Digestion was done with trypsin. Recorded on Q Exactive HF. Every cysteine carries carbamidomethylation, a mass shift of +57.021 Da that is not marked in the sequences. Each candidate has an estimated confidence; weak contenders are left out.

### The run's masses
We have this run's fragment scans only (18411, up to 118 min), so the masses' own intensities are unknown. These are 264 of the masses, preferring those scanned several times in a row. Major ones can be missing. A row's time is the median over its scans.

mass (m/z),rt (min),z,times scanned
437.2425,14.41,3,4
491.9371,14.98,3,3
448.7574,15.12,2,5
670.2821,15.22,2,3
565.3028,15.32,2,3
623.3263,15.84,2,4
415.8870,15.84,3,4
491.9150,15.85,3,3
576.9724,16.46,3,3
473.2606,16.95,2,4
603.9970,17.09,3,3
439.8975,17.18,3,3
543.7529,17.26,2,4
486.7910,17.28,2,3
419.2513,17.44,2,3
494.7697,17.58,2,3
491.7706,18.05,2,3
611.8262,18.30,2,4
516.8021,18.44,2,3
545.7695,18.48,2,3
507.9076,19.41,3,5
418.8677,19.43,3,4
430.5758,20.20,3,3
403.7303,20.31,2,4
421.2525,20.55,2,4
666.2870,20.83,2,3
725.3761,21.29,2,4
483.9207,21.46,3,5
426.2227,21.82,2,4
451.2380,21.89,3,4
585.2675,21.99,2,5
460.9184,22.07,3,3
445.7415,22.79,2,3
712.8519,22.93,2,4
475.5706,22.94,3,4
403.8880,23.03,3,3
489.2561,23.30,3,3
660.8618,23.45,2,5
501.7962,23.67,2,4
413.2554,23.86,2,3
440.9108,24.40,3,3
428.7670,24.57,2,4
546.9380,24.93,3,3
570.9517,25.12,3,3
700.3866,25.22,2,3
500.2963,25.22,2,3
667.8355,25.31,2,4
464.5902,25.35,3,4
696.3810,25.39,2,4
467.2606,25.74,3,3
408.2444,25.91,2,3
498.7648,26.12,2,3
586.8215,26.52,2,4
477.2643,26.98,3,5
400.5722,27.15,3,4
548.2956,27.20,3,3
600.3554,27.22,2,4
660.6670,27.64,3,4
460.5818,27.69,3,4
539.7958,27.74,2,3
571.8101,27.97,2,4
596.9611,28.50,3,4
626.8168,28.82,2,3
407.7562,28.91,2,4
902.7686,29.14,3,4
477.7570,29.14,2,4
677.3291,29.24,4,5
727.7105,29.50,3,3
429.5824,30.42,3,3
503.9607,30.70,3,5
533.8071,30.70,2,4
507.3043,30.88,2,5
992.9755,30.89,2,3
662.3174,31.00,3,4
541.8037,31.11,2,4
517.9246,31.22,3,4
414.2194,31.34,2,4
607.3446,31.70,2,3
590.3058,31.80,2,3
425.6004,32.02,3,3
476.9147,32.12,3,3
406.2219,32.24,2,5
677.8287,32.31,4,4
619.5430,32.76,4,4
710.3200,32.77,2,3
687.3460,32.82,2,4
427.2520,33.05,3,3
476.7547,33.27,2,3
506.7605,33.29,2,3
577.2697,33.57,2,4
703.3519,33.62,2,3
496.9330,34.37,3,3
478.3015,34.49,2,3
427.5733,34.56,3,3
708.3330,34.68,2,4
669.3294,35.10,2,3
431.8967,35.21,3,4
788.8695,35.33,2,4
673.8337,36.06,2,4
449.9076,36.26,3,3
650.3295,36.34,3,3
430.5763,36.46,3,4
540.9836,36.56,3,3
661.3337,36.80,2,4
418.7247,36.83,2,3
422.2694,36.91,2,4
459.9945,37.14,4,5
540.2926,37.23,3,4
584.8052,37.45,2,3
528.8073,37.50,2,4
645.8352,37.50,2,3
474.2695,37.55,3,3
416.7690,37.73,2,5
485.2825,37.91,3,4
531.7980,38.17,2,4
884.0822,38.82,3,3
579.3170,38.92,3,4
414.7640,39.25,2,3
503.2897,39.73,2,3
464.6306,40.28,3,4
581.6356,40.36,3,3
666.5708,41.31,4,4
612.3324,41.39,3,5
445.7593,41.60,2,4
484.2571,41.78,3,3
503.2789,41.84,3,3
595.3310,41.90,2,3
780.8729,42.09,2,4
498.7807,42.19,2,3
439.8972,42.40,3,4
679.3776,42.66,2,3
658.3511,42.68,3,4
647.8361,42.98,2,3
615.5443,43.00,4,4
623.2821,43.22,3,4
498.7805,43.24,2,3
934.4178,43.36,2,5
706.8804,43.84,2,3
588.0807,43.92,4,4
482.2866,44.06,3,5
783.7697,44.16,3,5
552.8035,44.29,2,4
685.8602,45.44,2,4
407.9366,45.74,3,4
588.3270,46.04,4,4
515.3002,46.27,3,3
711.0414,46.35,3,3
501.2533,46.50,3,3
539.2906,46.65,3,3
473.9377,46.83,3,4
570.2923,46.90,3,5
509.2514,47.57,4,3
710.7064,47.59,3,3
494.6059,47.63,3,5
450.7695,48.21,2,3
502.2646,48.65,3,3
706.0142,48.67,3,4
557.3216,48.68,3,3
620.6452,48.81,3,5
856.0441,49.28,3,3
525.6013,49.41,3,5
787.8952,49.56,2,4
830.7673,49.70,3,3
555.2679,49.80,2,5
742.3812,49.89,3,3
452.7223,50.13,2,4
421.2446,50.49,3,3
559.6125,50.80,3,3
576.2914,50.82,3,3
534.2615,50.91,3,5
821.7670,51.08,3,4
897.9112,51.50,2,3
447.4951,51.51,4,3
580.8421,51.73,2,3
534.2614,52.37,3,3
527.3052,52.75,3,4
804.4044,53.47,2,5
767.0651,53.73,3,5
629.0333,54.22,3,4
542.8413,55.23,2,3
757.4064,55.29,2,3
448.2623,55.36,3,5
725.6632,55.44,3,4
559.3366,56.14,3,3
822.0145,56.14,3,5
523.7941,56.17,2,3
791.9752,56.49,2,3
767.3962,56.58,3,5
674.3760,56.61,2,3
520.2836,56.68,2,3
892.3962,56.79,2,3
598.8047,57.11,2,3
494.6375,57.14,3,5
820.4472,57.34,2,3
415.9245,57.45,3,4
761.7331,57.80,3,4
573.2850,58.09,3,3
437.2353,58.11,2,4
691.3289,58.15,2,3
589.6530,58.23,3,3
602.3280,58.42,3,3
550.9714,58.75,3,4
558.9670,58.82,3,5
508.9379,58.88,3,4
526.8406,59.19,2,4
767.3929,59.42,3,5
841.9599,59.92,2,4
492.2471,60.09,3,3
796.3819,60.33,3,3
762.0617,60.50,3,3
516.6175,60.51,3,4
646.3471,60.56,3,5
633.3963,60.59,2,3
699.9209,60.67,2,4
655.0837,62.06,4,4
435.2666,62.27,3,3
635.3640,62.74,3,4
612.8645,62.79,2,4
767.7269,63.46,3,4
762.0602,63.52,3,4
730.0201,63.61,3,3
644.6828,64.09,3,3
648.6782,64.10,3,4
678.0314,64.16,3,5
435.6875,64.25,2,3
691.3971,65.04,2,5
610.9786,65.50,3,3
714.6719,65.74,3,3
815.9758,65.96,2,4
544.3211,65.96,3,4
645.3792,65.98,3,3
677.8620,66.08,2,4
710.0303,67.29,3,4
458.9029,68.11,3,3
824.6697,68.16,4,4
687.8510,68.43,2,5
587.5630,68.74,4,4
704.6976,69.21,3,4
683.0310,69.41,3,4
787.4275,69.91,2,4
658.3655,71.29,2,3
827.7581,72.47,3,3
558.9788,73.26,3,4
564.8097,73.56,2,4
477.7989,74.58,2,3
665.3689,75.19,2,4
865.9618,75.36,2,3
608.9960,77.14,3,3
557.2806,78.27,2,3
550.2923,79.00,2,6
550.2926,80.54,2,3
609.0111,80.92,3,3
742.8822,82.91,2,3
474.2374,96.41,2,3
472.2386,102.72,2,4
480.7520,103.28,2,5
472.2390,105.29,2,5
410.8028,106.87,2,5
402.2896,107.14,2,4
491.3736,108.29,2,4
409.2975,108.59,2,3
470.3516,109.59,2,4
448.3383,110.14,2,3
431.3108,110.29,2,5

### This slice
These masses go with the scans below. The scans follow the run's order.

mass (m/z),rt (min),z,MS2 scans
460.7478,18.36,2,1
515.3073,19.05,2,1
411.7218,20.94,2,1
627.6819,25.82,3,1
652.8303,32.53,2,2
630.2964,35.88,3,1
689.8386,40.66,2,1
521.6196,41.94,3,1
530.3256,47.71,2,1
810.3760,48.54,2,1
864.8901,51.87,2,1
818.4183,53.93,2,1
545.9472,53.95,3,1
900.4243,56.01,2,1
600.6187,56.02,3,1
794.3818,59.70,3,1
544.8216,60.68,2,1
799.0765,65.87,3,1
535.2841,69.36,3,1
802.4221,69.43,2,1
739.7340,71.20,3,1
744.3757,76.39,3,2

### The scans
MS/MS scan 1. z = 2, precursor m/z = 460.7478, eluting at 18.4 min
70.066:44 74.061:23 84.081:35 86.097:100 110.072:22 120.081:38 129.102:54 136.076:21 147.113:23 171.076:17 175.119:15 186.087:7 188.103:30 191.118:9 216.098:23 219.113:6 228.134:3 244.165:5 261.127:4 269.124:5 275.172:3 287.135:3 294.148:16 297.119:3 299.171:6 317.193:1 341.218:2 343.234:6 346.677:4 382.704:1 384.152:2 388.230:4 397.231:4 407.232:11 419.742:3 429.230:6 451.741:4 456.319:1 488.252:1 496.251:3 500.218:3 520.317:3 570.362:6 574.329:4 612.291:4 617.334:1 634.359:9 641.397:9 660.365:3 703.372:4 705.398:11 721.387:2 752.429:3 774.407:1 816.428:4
Leading candidate: NTANILM[Oxidation]K [98%]
Ion assignments: 74.06 -> imm T | 84.08 -> imm K-NH3 | 86.10 -> imm L/I | 129.10 -> y1-H2O+ | 147.11 -> y1+ | 188.10 -> a2+ | 216.10 -> b2+ | 269.12 -> b3-H2O+ | 287.14 -> b3+ | 294.15 -> y2+ | 299.17 -> internal-ANI | 341.22 -> internal-NIL | 343.23 -> y3-CH4SO+ | 384.15 -> b4-NH3+ | 407.23 -> y3+ | 451.74 -> prec-H2O++ | 456.32 -> y4-CH4SO+ | 488.25 -> internal-NILM[Oxidation] | 496.25 -> b5-H2O+ | 520.32 -> y4+ | 570.36 -> y5-CH4SO+ | 617.33 -> y5-NH3+ | 634.36 -> y5+ | 641.40 -> y6-CH4SO+ | 705.40 -> y6+

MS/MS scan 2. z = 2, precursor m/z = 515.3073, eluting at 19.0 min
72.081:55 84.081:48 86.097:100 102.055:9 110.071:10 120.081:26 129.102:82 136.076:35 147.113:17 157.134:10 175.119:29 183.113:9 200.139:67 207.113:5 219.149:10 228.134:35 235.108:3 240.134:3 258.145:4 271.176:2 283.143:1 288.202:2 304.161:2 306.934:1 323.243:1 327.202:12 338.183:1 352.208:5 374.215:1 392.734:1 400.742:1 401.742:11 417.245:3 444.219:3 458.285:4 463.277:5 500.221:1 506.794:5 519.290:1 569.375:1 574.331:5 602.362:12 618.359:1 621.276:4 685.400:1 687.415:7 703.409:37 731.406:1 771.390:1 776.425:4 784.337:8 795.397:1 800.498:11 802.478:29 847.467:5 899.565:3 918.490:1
Leading candidate: NLVTGKLER [99%]
Ion assignments: 72.08 -> imm V | 84.08 -> imm K-NH3 | 86.10 -> imm L/I | 102.06 -> imm E | 175.12 -> y1+ | 200.14 -> a2+ | 228.13 -> b2+ | 240.13 -> internal-VTG-H2O | 258.15 -> internal-VTG | 304.16 -> y2+ | 327.20 -> b3+ | 352.21 -> y6++ | 392.73 -> y7-H2O++ | 401.74 -> y7++ | 417.25 -> y3+ | 458.29 -> y8++ | 506.79 -> prec-NH3++ | 602.36 -> y5+ | 685.40 -> y6-H2O+ | 703.41 -> y6+ | 802.48 -> y7+

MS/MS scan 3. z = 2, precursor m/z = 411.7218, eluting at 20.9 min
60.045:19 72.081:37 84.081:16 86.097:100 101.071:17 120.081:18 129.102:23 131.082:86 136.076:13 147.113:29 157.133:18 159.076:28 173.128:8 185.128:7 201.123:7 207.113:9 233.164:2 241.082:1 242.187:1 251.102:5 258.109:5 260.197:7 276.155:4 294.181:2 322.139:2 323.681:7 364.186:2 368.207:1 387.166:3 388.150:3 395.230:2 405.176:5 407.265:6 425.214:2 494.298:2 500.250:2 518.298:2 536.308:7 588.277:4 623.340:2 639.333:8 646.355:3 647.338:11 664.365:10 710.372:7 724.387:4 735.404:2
Leading candidate: SAQEFLK [99%]
Ion assignments: 60.05 -> a1+ | 84.08 -> imm K-NH3 | 86.10 -> imm L/I | 101.07 -> imm Q | 120.08 -> imm F | 129.10 -> y1-H2O+ | 131.08 -> a2+ | 147.11 -> y1+ | 159.08 -> b2+ | 242.19 -> y2-H2O+ | 258.11 -> internal-QE | 260.20 -> y2+ | 323.68 -> y5-H2O++ | 368.21 -> y6++ | 387.17 -> internal-QEF-H2O | 405.18 -> internal-QEF | 407.27 -> y3+ | 518.30 -> y4-H2O+ | 536.31 -> y4+ | 646.36 -> y5-H2O+ | 647.34 -> y5-NH3+ | 664.37 -> y5+ | 735.40 -> y6+

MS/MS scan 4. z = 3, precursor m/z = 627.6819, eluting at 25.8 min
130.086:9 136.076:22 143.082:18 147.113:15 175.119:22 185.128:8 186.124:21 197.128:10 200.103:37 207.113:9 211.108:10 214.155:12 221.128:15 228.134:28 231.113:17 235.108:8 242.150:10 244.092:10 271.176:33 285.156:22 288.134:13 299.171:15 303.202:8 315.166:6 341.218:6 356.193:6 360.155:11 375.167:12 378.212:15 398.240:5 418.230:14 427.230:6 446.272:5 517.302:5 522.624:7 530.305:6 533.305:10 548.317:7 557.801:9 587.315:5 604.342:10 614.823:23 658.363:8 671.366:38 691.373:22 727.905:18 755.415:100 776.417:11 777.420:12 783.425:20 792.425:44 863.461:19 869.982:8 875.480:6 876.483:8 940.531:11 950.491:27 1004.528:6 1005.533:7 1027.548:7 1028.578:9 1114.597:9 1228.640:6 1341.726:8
Leading candidate: AAGVQILNSSGKPGAGANIR [99%]
Ion assignments: 143.08 -> b2+ | 175.12 -> y1+ | 186.12 -> internal-GK | 200.10 -> b3+ | 214.16 -> internal-QI-CO | 228.13 -> internal-VQ | 242.15 -> internal-QI | 271.18 -> y2-NH3+ | 285.16 -> internal-GVQ | 299.17 -> b4+ | 315.17 -> internal-LNS | 341.22 -> internal-VQI | 356.19 -> internal-AGVQ | 378.21 -> y8++ | 398.24 -> internal-GVQI | 427.23 -> b5+ | 530.31 -> y5+ | 557.80 -> y12++ | 614.82 -> y13++ | 658.36 -> y7+ | 671.37 -> y14++ | 727.91 -> y15++ | 755.42 -> y8+ | 783.43 -> y16-NH3++ | 869.98 -> y18++ | 940.53 -> y10+ | 1114.60 -> y12+ | 1228.64 -> y13+ | 1341.73 -> y14+

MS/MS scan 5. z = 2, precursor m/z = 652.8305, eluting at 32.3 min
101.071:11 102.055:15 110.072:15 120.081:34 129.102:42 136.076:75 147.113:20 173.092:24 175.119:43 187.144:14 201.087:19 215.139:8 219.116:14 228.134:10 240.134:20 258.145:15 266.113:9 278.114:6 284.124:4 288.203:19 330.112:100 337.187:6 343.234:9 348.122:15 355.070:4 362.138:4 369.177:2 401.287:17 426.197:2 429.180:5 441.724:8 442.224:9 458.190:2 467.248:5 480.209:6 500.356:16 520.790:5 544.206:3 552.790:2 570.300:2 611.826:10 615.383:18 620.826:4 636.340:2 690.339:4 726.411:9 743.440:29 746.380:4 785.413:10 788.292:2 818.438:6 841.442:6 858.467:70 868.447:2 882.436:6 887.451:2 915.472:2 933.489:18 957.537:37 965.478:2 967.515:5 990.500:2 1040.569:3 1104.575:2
Leading candidate: EAM[Oxidation]VDQDVILR [99%]
Ion assignments: 101.07 -> imm Q | 102.06 -> a1+ | 173.09 -> a2+ | 175.12 -> y1+ | 201.09 -> b2+ | 284.12 -> b3-CH4SO+ | 288.20 -> y2+ | 330.11 -> b3-H2O+ | 348.12 -> b3+ | 362.14 -> internal-M[Oxidation]VD | 401.29 -> y3+ | 429.18 -> b4-H2O+ | 458.19 -> internal-VDQD | 500.36 -> y4+ | 520.79 -> y9-CH4SO++ | 544.21 -> b5-H2O+ | 552.79 -> y9++ | 615.38 -> y5+ | 620.83 -> prec-CH4SO++ | 726.41 -> y6-NH3+ | 743.44 -> y6+ | 841.44 -> y7-NH3+ | 858.47 -> y7+ | 957.54 -> y8+ | 1040.57 -> y9-CH4SO+ | 1104.58 -> y9+

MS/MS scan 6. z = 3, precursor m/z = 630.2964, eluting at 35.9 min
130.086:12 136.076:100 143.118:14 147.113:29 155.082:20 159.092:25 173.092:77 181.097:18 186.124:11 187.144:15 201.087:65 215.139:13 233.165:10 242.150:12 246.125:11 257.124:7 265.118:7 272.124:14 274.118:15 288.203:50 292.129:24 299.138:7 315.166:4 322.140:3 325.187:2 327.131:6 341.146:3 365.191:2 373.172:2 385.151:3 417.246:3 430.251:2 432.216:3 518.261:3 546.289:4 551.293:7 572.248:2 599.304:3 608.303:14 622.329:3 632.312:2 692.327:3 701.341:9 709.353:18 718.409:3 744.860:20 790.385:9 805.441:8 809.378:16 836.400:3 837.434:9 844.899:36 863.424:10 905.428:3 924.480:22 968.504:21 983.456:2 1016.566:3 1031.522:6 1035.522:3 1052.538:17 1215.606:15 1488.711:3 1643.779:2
Leading candidate: AEAESWYQSKYEELR [99%]
Ion assignments: 136.08 -> imm Y | 159.09 -> imm W | 173.09 -> a2+ | 201.09 -> b2+ | 246.13 -> internal-SW-CO | 272.12 -> b3+ | 274.12 -> internal-SW | 288.20 -> y2+ | 292.13 -> internal-YQ | 417.25 -> y3+ | 518.26 -> y8-NH3++ | 546.29 -> y4+ | 599.30 -> y9-H2O++ | 608.30 -> y9++ | 692.33 -> y5-NH3+ | 701.34 -> y10++ | 709.35 -> y5+ | 744.86 -> y11++ | 809.38 -> y12++ | 844.90 -> y13++ | 924.48 -> y7+ | 1052.54 -> y8+ | 1215.61 -> y9+ | 1488.71 -> y11+

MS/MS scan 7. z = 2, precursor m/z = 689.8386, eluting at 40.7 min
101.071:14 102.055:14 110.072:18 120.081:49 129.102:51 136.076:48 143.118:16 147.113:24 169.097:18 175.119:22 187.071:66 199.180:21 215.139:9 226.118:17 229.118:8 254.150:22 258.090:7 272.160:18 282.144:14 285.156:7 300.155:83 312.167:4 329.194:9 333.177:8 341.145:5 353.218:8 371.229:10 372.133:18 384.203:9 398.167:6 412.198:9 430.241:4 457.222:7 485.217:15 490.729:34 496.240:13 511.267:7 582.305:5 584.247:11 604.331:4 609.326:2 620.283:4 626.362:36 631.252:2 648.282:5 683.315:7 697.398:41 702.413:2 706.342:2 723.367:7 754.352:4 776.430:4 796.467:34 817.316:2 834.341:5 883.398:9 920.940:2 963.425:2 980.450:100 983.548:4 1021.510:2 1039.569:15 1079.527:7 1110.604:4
Leading candidate: EGLVPCNLYGEK [99%]
Ion assignments: 102.06 -> a1+ | 129.10 -> y1-H2O+ | 136.08 -> imm Y | 147.11 -> y1+ | 187.07 -> b2+ | 258.09 -> internal-PC | 272.16 -> a3+ | 282.14 -> b3-H2O+ | 300.16 -> b3+ | 333.18 -> y3+ | 372.13 -> internal-PCN | 485.22 -> internal-PCNL | 490.73 -> y8++ | 496.24 -> y4+ | 609.33 -> y5+ | 648.28 -> internal-PCNLY | 706.34 -> y6-NH3+ | 723.37 -> y6+ | 883.40 -> y7+ | 963.43 -> y8-NH3+ | 980.45 -> y8+ | 1079.53 -> y9+
Looks chimeric with: GDPAGWVAPVTPGR/2 at m/z 690.36, with 175.12 -> y1+ | 329.19 -> y3+ | 341.15 -> b4+ | 398.17 -> b5+ | 430.24 -> y4+ | 584.25 -> b6+ | 626.36 -> y6+ | 683.32 -> b7+ | 697.40 -> y7+ | 754.35 -> b8+ | 796.47 -> y8+ | 1039.57 -> y10+ | 1110.60 -> y11+

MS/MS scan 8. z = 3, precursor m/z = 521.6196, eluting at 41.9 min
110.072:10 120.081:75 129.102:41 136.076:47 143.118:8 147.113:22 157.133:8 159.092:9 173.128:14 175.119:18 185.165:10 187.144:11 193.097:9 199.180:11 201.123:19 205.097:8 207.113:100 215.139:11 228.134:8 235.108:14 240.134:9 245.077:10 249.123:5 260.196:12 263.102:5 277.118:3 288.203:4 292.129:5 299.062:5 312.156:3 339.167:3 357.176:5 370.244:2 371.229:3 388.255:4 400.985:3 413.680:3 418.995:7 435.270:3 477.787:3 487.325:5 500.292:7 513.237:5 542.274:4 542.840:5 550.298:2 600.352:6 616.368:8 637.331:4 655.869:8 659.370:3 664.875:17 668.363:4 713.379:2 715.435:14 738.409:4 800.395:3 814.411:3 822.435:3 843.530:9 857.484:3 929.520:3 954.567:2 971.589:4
Leading candidate: SFEDIQKVEVQLK [99%]
Ion assignments: 120.08 -> imm F | 129.10 -> y1-H2O+ | 147.11 -> y1+ | 207.11 -> a2+ | 228.13 -> internal-VQ | 235.11 -> b2+ | 245.08 -> internal-ED | 249.12 -> internal-FE-CO | 260.20 -> y2+ | 277.12 -> internal-FE | 357.18 -> internal-DIQ | 370.24 -> y3-H2O+ | 371.23 -> y3-NH3+ | 388.26 -> y3+ | 477.79 -> y8-NH3++ | 487.33 -> y4+ | 542.84 -> y9++ | 600.35 -> y10++ | 616.37 -> y5+ | 655.87 -> y11-H2O++ | 664.88 -> y11++ | 715.44 -> y6+ | 738.41 -> y12++ | 843.53 -> y7+ | 954.57 -> y8-NH3+ | 971.59 -> y8+

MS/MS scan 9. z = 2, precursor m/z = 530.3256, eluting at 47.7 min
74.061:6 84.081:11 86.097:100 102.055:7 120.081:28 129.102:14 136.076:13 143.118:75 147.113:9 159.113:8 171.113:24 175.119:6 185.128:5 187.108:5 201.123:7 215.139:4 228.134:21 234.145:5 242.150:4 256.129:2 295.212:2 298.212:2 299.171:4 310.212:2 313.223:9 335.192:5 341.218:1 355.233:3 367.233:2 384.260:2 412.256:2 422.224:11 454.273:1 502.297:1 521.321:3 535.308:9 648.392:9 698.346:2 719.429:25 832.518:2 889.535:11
Leading candidate: GLGIAILSTSK [99%]
Ion assignments: 74.06 -> imm T | 84.08 -> imm K-NH3 | 86.10 -> imm L/I | 129.10 -> y1-H2O+ | 143.12 -> a2+ | 147.11 -> y1+ | 171.11 -> b2+ | 185.13 -> internal-IA | 201.12 -> internal-LS | 228.13 -> b3+ | 234.15 -> y2+ | 242.15 -> internal-GIA | 298.21 -> internal-IAI | 313.22 -> a4+ | 335.19 -> y3+ | 341.22 -> b4+ | 355.23 -> internal-LGIA | 384.26 -> a5+ | 412.26 -> b5+ | 422.22 -> y4+ | 521.32 -> prec-H2O++ | 535.31 -> y5+ | 648.39 -> y6+ | 719.43 -> y7+ | 832.52 -> y8+ | 889.54 -> y9+

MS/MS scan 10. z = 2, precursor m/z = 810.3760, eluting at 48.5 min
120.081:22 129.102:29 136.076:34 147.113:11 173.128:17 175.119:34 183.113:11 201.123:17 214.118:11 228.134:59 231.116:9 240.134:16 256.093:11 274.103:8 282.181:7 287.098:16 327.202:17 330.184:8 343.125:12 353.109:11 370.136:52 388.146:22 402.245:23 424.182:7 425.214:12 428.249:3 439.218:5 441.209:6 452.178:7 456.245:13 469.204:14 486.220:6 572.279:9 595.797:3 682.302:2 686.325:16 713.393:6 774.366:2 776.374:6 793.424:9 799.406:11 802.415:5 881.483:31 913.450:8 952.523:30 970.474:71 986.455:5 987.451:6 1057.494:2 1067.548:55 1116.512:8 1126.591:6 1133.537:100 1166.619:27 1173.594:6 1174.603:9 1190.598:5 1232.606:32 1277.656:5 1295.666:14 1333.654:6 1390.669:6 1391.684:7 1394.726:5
Leading candidate: NDGTVYGNLNFSYR [99%]
Ion assignments: 120.08 -> imm F | 136.08 -> imm Y | 173.13 -> internal-TV-CO | 175.12 -> y1+ | 183.11 -> internal-TV-H2O | 201.12 -> internal-TV | 228.13 -> internal-NL | 256.09 -> internal-DGT-H2O | 274.10 -> internal-DGT | 287.10 -> b3+ | 370.14 -> b4-H2O+ | 388.15 -> b4+ | 425.21 -> y3+ | 469.20 -> b5-H2O+ | 572.28 -> y4+ | 686.33 -> y5+ | 799.41 -> y6+ | 913.45 -> y7+ | 970.47 -> y8+ | 1116.51 -> y9-NH3+ | 1133.54 -> y9+ | 1232.61 -> y10+ | 1333.65 -> y11+ | 1390.67 -> y12+ | 1391.68 -> y12+ M+1

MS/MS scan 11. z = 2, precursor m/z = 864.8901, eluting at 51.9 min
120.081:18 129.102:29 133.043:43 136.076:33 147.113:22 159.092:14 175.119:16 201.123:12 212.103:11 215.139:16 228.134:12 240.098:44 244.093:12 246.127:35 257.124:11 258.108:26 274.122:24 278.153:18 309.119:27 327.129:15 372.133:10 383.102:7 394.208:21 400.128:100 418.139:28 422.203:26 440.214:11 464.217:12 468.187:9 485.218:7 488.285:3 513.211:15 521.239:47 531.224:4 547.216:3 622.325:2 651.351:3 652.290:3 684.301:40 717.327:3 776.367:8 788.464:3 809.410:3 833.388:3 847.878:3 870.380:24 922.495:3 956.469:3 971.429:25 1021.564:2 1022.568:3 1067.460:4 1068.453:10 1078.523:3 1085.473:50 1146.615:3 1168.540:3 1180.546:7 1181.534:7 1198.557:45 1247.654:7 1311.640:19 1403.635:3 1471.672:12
Leading candidate: EQCIINTWYGGEMK [99%]
Ion assignments: 129.10 -> y1-H2O+ | 133.04 -> imm C(cam) | 136.08 -> imm Y | 147.11 -> y1+ | 159.09 -> imm W | 228.13 -> internal-IN | 240.10 -> b2-H2O+ | 244.09 -> internal-GGE | 246.13 -> internal-CI-CO | 258.11 -> b2+ | 274.12 -> internal-CI | 278.15 -> y2+ | 400.13 -> b3-H2O+ | 418.14 -> b3+ | 464.22 -> y4+ | 513.21 -> b4-H2O+ | 521.24 -> y5+ | 531.22 -> b4+ | 684.30 -> y6+ | 870.38 -> y7+ | 971.43 -> y8+ | 1067.46 -> y9-H2O+ | 1068.45 -> y9-NH3+ | 1085.47 -> y9+ | 1180.55 -> y10-H2O+ | 1181.53 -> y10-NH3+ | 1198.56 -> y10+ | 1311.64 -> y11+ | 1471.67 -> y12+

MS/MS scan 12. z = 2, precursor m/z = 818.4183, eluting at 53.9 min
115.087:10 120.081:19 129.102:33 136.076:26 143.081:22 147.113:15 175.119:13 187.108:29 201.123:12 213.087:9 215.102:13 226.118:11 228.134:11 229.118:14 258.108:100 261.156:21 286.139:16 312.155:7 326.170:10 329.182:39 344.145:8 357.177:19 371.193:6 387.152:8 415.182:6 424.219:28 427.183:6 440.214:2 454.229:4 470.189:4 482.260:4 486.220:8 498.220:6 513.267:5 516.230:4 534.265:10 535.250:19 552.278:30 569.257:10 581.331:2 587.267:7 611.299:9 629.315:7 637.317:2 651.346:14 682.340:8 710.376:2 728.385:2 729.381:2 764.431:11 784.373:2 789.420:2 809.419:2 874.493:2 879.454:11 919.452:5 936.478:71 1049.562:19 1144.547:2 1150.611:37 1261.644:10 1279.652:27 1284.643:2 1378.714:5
Leading candidate: AADVETLGDLVQYNK [99%]
Ion assignments: 115.09 -> a2+ | 129.10 -> y1-H2O+ | 136.08 -> imm Y | 143.08 -> b2+ | 147.11 -> y1+ | 187.11 -> internal-DV-CO | 201.12 -> internal-VE-CO | 215.10 -> internal-DV | 228.13 -> internal-VQ | 229.12 -> internal-VE | 258.11 -> b3+ | 261.16 -> y2+ | 286.14 -> internal-ADV | 329.18 -> a4+ | 344.15 -> internal-DVE | 357.18 -> b4+ | 415.18 -> internal-ADVE | 424.22 -> y3+ | 486.22 -> b5+ | 534.27 -> y4-H2O+ | 535.25 -> y4-NH3+ | 552.28 -> y4+ | 569.26 -> b6-H2O+ | 587.27 -> b6+ | 651.35 -> y5+ | 682.34 -> b7-H2O+ | 764.43 -> y6+ | 879.45 -> y7+ | 919.45 -> y8-NH3+ | 936.48 -> y8+ | 1049.56 -> y9+ | 1150.61 -> y10+ | 1261.64 -> y11-H2O+ | 1279.65 -> y11+ | 1378.71 -> y12+

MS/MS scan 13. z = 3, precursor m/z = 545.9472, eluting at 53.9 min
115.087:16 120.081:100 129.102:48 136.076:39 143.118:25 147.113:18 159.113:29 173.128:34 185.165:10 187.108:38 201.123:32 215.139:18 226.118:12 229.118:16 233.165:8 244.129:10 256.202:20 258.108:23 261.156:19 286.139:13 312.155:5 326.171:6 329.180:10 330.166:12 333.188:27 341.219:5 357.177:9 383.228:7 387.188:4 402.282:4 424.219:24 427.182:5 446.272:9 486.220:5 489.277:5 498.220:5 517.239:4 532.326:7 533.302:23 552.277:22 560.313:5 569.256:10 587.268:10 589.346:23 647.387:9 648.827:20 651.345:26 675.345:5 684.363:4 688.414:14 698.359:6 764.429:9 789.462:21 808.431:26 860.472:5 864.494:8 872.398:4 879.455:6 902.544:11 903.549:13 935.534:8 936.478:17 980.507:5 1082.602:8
The same neutral mass as scan 12, in a different charge state and at about the same time. The peaks in common include that scan's y1+, y2+, y3+, y4+, y5+, y6+, y7+ and y8+.
Leading candidate: AADVETLGDLVQYNK [99%]
Ion assignments: 115.09 -> a2+ | 129.10 -> y1-H2O+ | 136.08 -> imm Y | 147.11 -> y1+ | 244.13 -> y2-NH3+ | 258.11 -> b3+ | 261.16 -> y2+ | 286.14 -> internal-ADV | 312.16 -> internal-VET-H2O | 329.18 -> a4+ | 330.17 -> internal-VET | 341.22 -> internal-LVQ | 357.18 -> b4+ | 387.19 -> internal-TLGD | 424.22 -> y3+ | 486.22 -> b5+ | 552.28 -> y4+ | 569.26 -> b6-H2O+ | 587.27 -> b6+ | 651.35 -> y5+ | 764.43 -> y6+ | 872.40 -> b9+ | 879.46 -> y7+ | 936.48 -> y8+

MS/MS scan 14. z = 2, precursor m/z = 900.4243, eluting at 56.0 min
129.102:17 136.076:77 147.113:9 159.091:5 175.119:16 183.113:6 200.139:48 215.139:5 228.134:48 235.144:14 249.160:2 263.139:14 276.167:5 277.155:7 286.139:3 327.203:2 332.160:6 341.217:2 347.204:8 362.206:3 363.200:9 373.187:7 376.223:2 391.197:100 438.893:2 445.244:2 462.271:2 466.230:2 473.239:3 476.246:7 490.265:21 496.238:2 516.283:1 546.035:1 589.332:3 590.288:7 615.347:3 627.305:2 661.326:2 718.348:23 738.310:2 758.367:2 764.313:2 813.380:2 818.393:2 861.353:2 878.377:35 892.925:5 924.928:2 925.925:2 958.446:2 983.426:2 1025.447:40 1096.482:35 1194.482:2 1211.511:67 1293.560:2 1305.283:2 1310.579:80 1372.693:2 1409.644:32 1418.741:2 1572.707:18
Leading candidate: NLYVVDAFCGANEATR [99%]
Ion assignments: 136.08 -> imm Y | 175.12 -> y1+ | 200.14 -> a2+ | 228.13 -> b2+ | 235.14 -> internal-YV-CO | 249.16 -> internal-LY-CO | 263.14 -> internal-YV | 276.17 -> y2+ | 277.16 -> internal-LY | 286.14 -> internal-VDA | 347.20 -> y3+ | 362.21 -> internal-YVV | 363.20 -> a3+ | 373.19 -> b3-H2O+ | 376.22 -> internal-LYV | 391.20 -> b3+ | 462.27 -> a4+ | 473.24 -> b4-NH3+ | 476.25 -> y4+ | 490.27 -> b4+ | 589.33 -> b5+ | 590.29 -> y5+ | 661.33 -> y6+ | 718.35 -> y7+ | 758.37 -> b7-NH3+ | 861.35 -> y8-NH3+ | 878.38 -> y8+ | 1025.45 -> y9+ | 1096.48 -> y10+ | 1194.48 -> y11-NH3+ | 1211.51 -> y11+ | 1293.56 -> y12-NH3+ | 1310.58 -> y12+ | 1409.64 -> y13+ | 1572.71 -> y14+

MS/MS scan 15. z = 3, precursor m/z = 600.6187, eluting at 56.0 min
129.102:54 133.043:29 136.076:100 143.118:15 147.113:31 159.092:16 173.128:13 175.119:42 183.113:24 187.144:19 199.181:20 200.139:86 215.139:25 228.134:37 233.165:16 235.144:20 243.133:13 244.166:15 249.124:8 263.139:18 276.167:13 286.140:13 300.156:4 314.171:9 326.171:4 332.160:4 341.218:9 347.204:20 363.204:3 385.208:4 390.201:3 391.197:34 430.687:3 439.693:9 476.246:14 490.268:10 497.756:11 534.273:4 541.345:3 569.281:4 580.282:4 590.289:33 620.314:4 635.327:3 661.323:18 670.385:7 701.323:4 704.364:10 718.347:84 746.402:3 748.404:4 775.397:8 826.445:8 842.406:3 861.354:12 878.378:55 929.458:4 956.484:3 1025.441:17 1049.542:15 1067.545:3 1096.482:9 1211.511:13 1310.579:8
The same neutral mass as scan 14, at another charge and at about the same time. Recurring here: scan 14's y5+, y6+, y7+, y8+, y9+, y10+, y11+ and y12+.
Leading candidate: NLYVVDAFCGANEATR [99%]
Ion assignments: 133.04 -> imm C(cam) | 136.08 -> imm Y | 175.12 -> y1+ | 200.14 -> a2+ | 228.13 -> b2+ | 235.14 -> internal-YV-CO | 263.14 -> internal-YV | 276.17 -> y2+ | 286.14 -> internal-VDA | 314.17 -> internal-VVD | 347.20 -> y3+ | 363.20 -> a3+ | 385.21 -> internal-VVDA | 391.20 -> b3+ | 430.69 -> y8-H2O++ | 439.69 -> y8++ | 476.25 -> y4+ | 490.27 -> b4+ | 590.29 -> y5+ | 661.32 -> y6+ | 701.32 -> y7-NH3+ | 704.36 -> b6+ | 718.35 -> y7+ | 775.40 -> b7+ | 861.35 -> y8-NH3+ | 878.38 -> y8+ | 1025.44 -> y9+ | 1096.48 -> y10+ | 1211.51 -> y11+ | 1310.58 -> y12+

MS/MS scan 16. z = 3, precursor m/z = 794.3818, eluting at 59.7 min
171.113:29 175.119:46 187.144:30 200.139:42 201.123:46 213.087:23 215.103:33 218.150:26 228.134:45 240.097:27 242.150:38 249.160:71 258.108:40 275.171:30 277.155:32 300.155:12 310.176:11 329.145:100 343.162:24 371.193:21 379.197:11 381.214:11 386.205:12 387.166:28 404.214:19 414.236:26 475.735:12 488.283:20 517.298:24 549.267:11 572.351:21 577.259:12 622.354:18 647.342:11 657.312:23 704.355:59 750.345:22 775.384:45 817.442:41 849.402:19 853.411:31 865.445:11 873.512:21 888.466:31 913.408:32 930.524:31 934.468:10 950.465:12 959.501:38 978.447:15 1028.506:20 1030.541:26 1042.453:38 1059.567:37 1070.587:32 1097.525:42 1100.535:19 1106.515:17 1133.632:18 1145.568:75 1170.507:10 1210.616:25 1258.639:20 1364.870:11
Leading candidate: LYGEKDFPFLQEYM[Oxidation]DNVQK selected as M+1 [99%]
Ion assignments: 249.16 -> a2+ | 275.17 -> y2+ | 277.16 -> b2+ | 329.15 -> internal-DNV | 371.19 -> internal-LQE | 475.74 -> b8++ | 488.28 -> y4+ | 549.27 -> b9++ | 750.35 -> y6+ | 853.41 -> b7+ | 913.41 -> y7+ | 950.47 -> b8+ | 978.45 -> y8-CH4SO+ | 1042.45 -> y8+ | 1097.53 -> b9+ | 1106.52 -> y9-CH4SO+ | 1170.51 -> y9+ | 1210.62 -> b10+

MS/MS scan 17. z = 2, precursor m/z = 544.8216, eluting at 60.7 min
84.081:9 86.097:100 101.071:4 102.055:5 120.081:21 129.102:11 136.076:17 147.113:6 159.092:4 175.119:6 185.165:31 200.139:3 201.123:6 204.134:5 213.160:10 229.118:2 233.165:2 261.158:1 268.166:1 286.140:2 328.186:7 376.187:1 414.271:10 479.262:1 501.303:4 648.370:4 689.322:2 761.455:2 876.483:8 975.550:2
Leading candidate: IVDLFSPIGK [99%]
Ion assignments: 84.08 -> imm K-NH3 | 86.10 -> imm L/I | 120.08 -> imm F | 129.10 -> y1-H2O+ | 147.11 -> y1+ | 185.17 -> a2+ | 201.12 -> internal-DL-CO | 204.13 -> y2+ | 213.16 -> b2+ | 229.12 -> internal-DL | 233.17 -> internal-LF-CO | 261.16 -> internal-LF | 268.17 -> internal-PIG | 328.19 -> b3+ | 376.19 -> internal-DLF | 414.27 -> y4+ | 501.30 -> y5+ | 648.37 -> y6+ | 761.46 -> y7+ | 876.48 -> y8+ | 975.55 -> y9+

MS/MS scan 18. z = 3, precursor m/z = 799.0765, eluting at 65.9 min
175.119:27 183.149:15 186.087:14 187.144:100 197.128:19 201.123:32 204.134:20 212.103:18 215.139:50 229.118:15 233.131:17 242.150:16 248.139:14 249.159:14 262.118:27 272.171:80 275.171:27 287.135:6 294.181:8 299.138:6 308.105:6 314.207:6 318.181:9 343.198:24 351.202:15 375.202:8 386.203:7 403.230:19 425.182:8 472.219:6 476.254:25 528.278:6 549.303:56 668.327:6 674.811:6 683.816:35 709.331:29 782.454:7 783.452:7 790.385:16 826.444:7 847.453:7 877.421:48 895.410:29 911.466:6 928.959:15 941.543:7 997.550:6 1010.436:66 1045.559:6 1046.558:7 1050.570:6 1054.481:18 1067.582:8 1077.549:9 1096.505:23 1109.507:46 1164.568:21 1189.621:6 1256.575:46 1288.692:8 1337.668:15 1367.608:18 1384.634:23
Leading candidate: GQTGQQLLLGAYSSLSCQVQAGK selected as M+1 [99%]
Ion assignments: 186.09 -> b2+ | 204.13 -> y2+ | 275.17 -> y3+ | 287.14 -> b3+ | 386.20 -> y4-NH3+ | 403.23 -> y4+ | 472.22 -> b5+ | 790.39 -> y7+ | 826.44 -> b8+ | 877.42 -> y8+ | 1067.58 -> b11+ | 1164.57 -> y11+

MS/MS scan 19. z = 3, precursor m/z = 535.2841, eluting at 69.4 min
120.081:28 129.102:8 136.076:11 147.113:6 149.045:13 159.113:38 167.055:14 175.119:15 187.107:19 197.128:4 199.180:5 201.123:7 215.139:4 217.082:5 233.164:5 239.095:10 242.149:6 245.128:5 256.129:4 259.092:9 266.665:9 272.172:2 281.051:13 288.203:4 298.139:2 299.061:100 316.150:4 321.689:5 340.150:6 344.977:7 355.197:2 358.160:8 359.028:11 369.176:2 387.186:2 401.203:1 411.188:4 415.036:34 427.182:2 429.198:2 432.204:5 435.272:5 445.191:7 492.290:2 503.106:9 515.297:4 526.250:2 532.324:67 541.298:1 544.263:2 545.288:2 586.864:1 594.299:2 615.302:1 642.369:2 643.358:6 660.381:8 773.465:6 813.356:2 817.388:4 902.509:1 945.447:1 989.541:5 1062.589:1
Leading candidate: SVEEVASELQPFLR [99%]
Ion assignments: 120.08 -> imm F | 159.11 -> a2+ | 175.12 -> y1+ | 187.11 -> b2+ | 217.08 -> internal-SE | 242.15 -> internal-LQ | 245.13 -> internal-PF | 259.09 -> internal-EE | 266.67 -> y4++ | 288.20 -> y2+ | 298.14 -> b3-H2O+ | 316.15 -> b3+ | 340.15 -> internal-VEE-H2O | 358.16 -> internal-VEE | 387.19 -> internal-EVAS | 401.20 -> internal-ASEL | 427.18 -> b4-H2O+ | 429.20 -> internal-EEVA | 435.27 -> y3+ | 445.19 -> b4+ | 515.30 -> y4-NH3+ | 526.25 -> b5-H2O+ | 532.32 -> y4+ | 544.26 -> b5+ | 615.30 -> b6+ | 643.36 -> y5-NH3+ | 660.38 -> y5+ | 773.47 -> y6+ | 813.36 -> b8-H2O+ | 902.51 -> y7+ | 989.54 -> y8+

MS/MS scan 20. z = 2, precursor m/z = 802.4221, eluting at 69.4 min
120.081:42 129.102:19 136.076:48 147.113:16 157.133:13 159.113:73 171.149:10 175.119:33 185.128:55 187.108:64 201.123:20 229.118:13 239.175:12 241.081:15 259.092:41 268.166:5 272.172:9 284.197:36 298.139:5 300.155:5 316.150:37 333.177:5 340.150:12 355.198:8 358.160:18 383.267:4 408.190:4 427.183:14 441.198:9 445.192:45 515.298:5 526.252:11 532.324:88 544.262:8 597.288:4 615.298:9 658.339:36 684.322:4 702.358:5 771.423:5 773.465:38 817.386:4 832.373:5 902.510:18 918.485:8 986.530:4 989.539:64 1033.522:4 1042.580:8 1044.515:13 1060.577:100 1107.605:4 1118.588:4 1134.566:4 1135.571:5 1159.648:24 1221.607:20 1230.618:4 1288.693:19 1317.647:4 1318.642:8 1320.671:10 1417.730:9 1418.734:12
The same neutral mass as scan 19, in a different charge state and at about the same time. Shared peaks include scan 19's b4+, b5+, b6+, y1+, y4+, y6+, y7+ and y8+.
Leading candidate: SVEEVASELQPFLR [99%]
Ion assignments: 120.08 -> imm F | 159.11 -> a2+ | 175.12 -> y1+ | 187.11 -> b2+ | 201.12 -> internal-VE-CO | 229.12 -> internal-VE | 241.08 -> internal-EE-H2O | 259.09 -> internal-EE | 298.14 -> b3-H2O+ | 300.16 -> internal-EVA | 316.15 -> b3+ | 340.15 -> internal-VEE-H2O | 358.16 -> internal-VEE | 427.18 -> b4-H2O+ | 445.19 -> b4+ | 515.30 -> y4-NH3+ | 526.25 -> b5-H2O+ | 532.32 -> y4+ | 544.26 -> b5+ | 597.29 -> b6-H2O+ | 615.30 -> b6+ | 684.32 -> b7-H2O+ | 773.47 -> y6+ | 902.51 -> y7+ | 989.54 -> y8+ | 1060.58 -> y9+ | 1159.65 -> y10+ | 1288.69 -> y11+ | 1417.73 -> y12+ | 1418.73 -> y12+ M+1

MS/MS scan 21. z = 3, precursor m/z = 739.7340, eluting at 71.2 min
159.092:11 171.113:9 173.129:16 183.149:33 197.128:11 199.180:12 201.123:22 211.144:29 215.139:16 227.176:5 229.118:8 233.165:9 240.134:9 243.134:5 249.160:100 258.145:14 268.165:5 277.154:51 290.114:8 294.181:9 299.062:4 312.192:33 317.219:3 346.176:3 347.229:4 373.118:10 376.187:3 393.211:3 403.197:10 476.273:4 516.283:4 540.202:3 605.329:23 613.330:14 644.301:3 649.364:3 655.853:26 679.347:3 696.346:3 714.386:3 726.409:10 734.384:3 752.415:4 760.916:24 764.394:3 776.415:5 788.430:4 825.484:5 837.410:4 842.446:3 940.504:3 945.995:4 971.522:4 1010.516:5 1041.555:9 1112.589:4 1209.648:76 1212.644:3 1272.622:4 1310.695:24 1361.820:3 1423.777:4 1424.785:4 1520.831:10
Leading candidate: LYLGSYPITPATDVLHELSK [99%]
Ion assignments: 171.11 -> internal-LG | 173.13 -> internal-LS-CO | 183.15 -> internal-PI-CO | 197.13 -> internal-IT-H2O | 201.12 -> internal-LS | 211.14 -> internal-PI | 215.14 -> internal-IT | 240.13 -> internal-LGS-H2O | 243.13 -> internal-EL | 249.16 -> a2+ | 258.15 -> internal-LGS | 277.15 -> b2+ | 294.18 -> internal-PIT-H2O | 312.19 -> internal-PIT | 347.23 -> y3+ | 476.27 -> y4+ | 516.28 -> b5-H2O+ | 605.33 -> y11++ | 613.33 -> y5+ | 655.85 -> y12++ | 679.35 -> b6-H2O+ | 726.41 -> y6+ | 752.42 -> y14-NH3++ | 760.92 -> y14++ | 825.48 -> y7+ | 842.45 -> y15++ | 940.50 -> y8+ | 1041.56 -> y9+ | 1112.59 -> y10+ | 1209.65 -> y11+ | 1310.70 -> y12+ | 1423.78 -> y13+ | 1424.79 -> y13+ M+1 | 1520.83 -> y14+

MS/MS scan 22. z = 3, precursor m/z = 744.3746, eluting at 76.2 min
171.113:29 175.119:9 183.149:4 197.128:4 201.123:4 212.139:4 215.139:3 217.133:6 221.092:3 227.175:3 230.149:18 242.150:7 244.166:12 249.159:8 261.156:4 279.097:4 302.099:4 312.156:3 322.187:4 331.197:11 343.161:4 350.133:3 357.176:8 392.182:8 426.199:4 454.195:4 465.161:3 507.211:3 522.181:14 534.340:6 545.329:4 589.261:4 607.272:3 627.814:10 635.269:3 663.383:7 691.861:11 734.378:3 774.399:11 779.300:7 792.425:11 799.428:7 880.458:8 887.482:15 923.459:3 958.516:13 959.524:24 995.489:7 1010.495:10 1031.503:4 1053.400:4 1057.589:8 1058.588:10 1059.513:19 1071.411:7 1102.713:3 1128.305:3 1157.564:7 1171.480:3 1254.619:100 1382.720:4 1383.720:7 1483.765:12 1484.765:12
Leading candidate: LGADDYITKPFSMEELVFR [50%]; else IGADDYITKPFSMEELVFR [50%]
Ion assignments (best match): 171.11 -> b2+ | 175.12 -> y1+ | 197.13 -> internal-IT-H2O | 212.14 -> internal-TK-H2O | 215.14 -> internal-IT | 230.15 -> internal-TK | 242.15 -> b3+ | 279.10 -> internal-DY | 302.10 -> internal-ADD | 322.19 -> y2+ | 357.18 -> b4+ | 392.18 -> internal-DYI | 454.20 -> b5-H2O+ | 465.16 -> internal-ADDY | 507.21 -> internal-DDYI | 534.34 -> y4+ | 607.27 -> a6+ | 627.81 -> y10++ | 635.27 -> b6+ | 663.38 -> y5+ | 691.86 -> y11++ | 792.43 -> y6+ | 880.46 -> y14++ | 923.46 -> y7+ | 995.49 -> y16++ | 1010.50 -> y8+ | 1059.51 -> y18++ | 1157.56 -> y9+ | 1254.62 -> y10+ | 1382.72 -> y11+ | 1483.77 -> y12+ | 1484.77 -> y12+ M+1

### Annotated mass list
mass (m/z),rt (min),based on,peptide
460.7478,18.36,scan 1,NTANILM[Oxidation]K
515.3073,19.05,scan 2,NLVTGKLER
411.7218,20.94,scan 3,SAQEFLK
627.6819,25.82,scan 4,AAGVQILNSSGKPGAGANIR
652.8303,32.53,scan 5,EAM[Oxidation]VDQDVILR
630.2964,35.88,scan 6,AEAESWYQSKYEELR
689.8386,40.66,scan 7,EGLVPCNLYGEK
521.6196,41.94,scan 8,SFEDIQKVEVQLK
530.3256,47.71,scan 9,GLGIAILSTSK
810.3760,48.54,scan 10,NDGTVYGNLNFSYR
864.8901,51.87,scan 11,EQCIINTWYGGEMK
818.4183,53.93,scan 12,AADVETLGDLVQYNK
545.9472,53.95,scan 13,AADVETLGDLVQYNK
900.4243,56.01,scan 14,NLYVVDAFCGANEATR
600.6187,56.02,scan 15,NLYVVDAFCGANEATR
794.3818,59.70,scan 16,LYGEKDFPFLQEYM[Oxidation]DNVQK selected as M+1
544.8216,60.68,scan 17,IVDLFSPIGK
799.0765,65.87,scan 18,GQTGQQLLLGAYSSLSCQVQAGK selected as M+1
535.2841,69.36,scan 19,SVEEVASELQPFLR
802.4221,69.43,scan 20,SVEEVASELQPFLR
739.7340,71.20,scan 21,LYLGSYPITPATDVLHELSK
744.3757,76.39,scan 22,LGADDYITKPFSMEELVFR (I or L uncertain)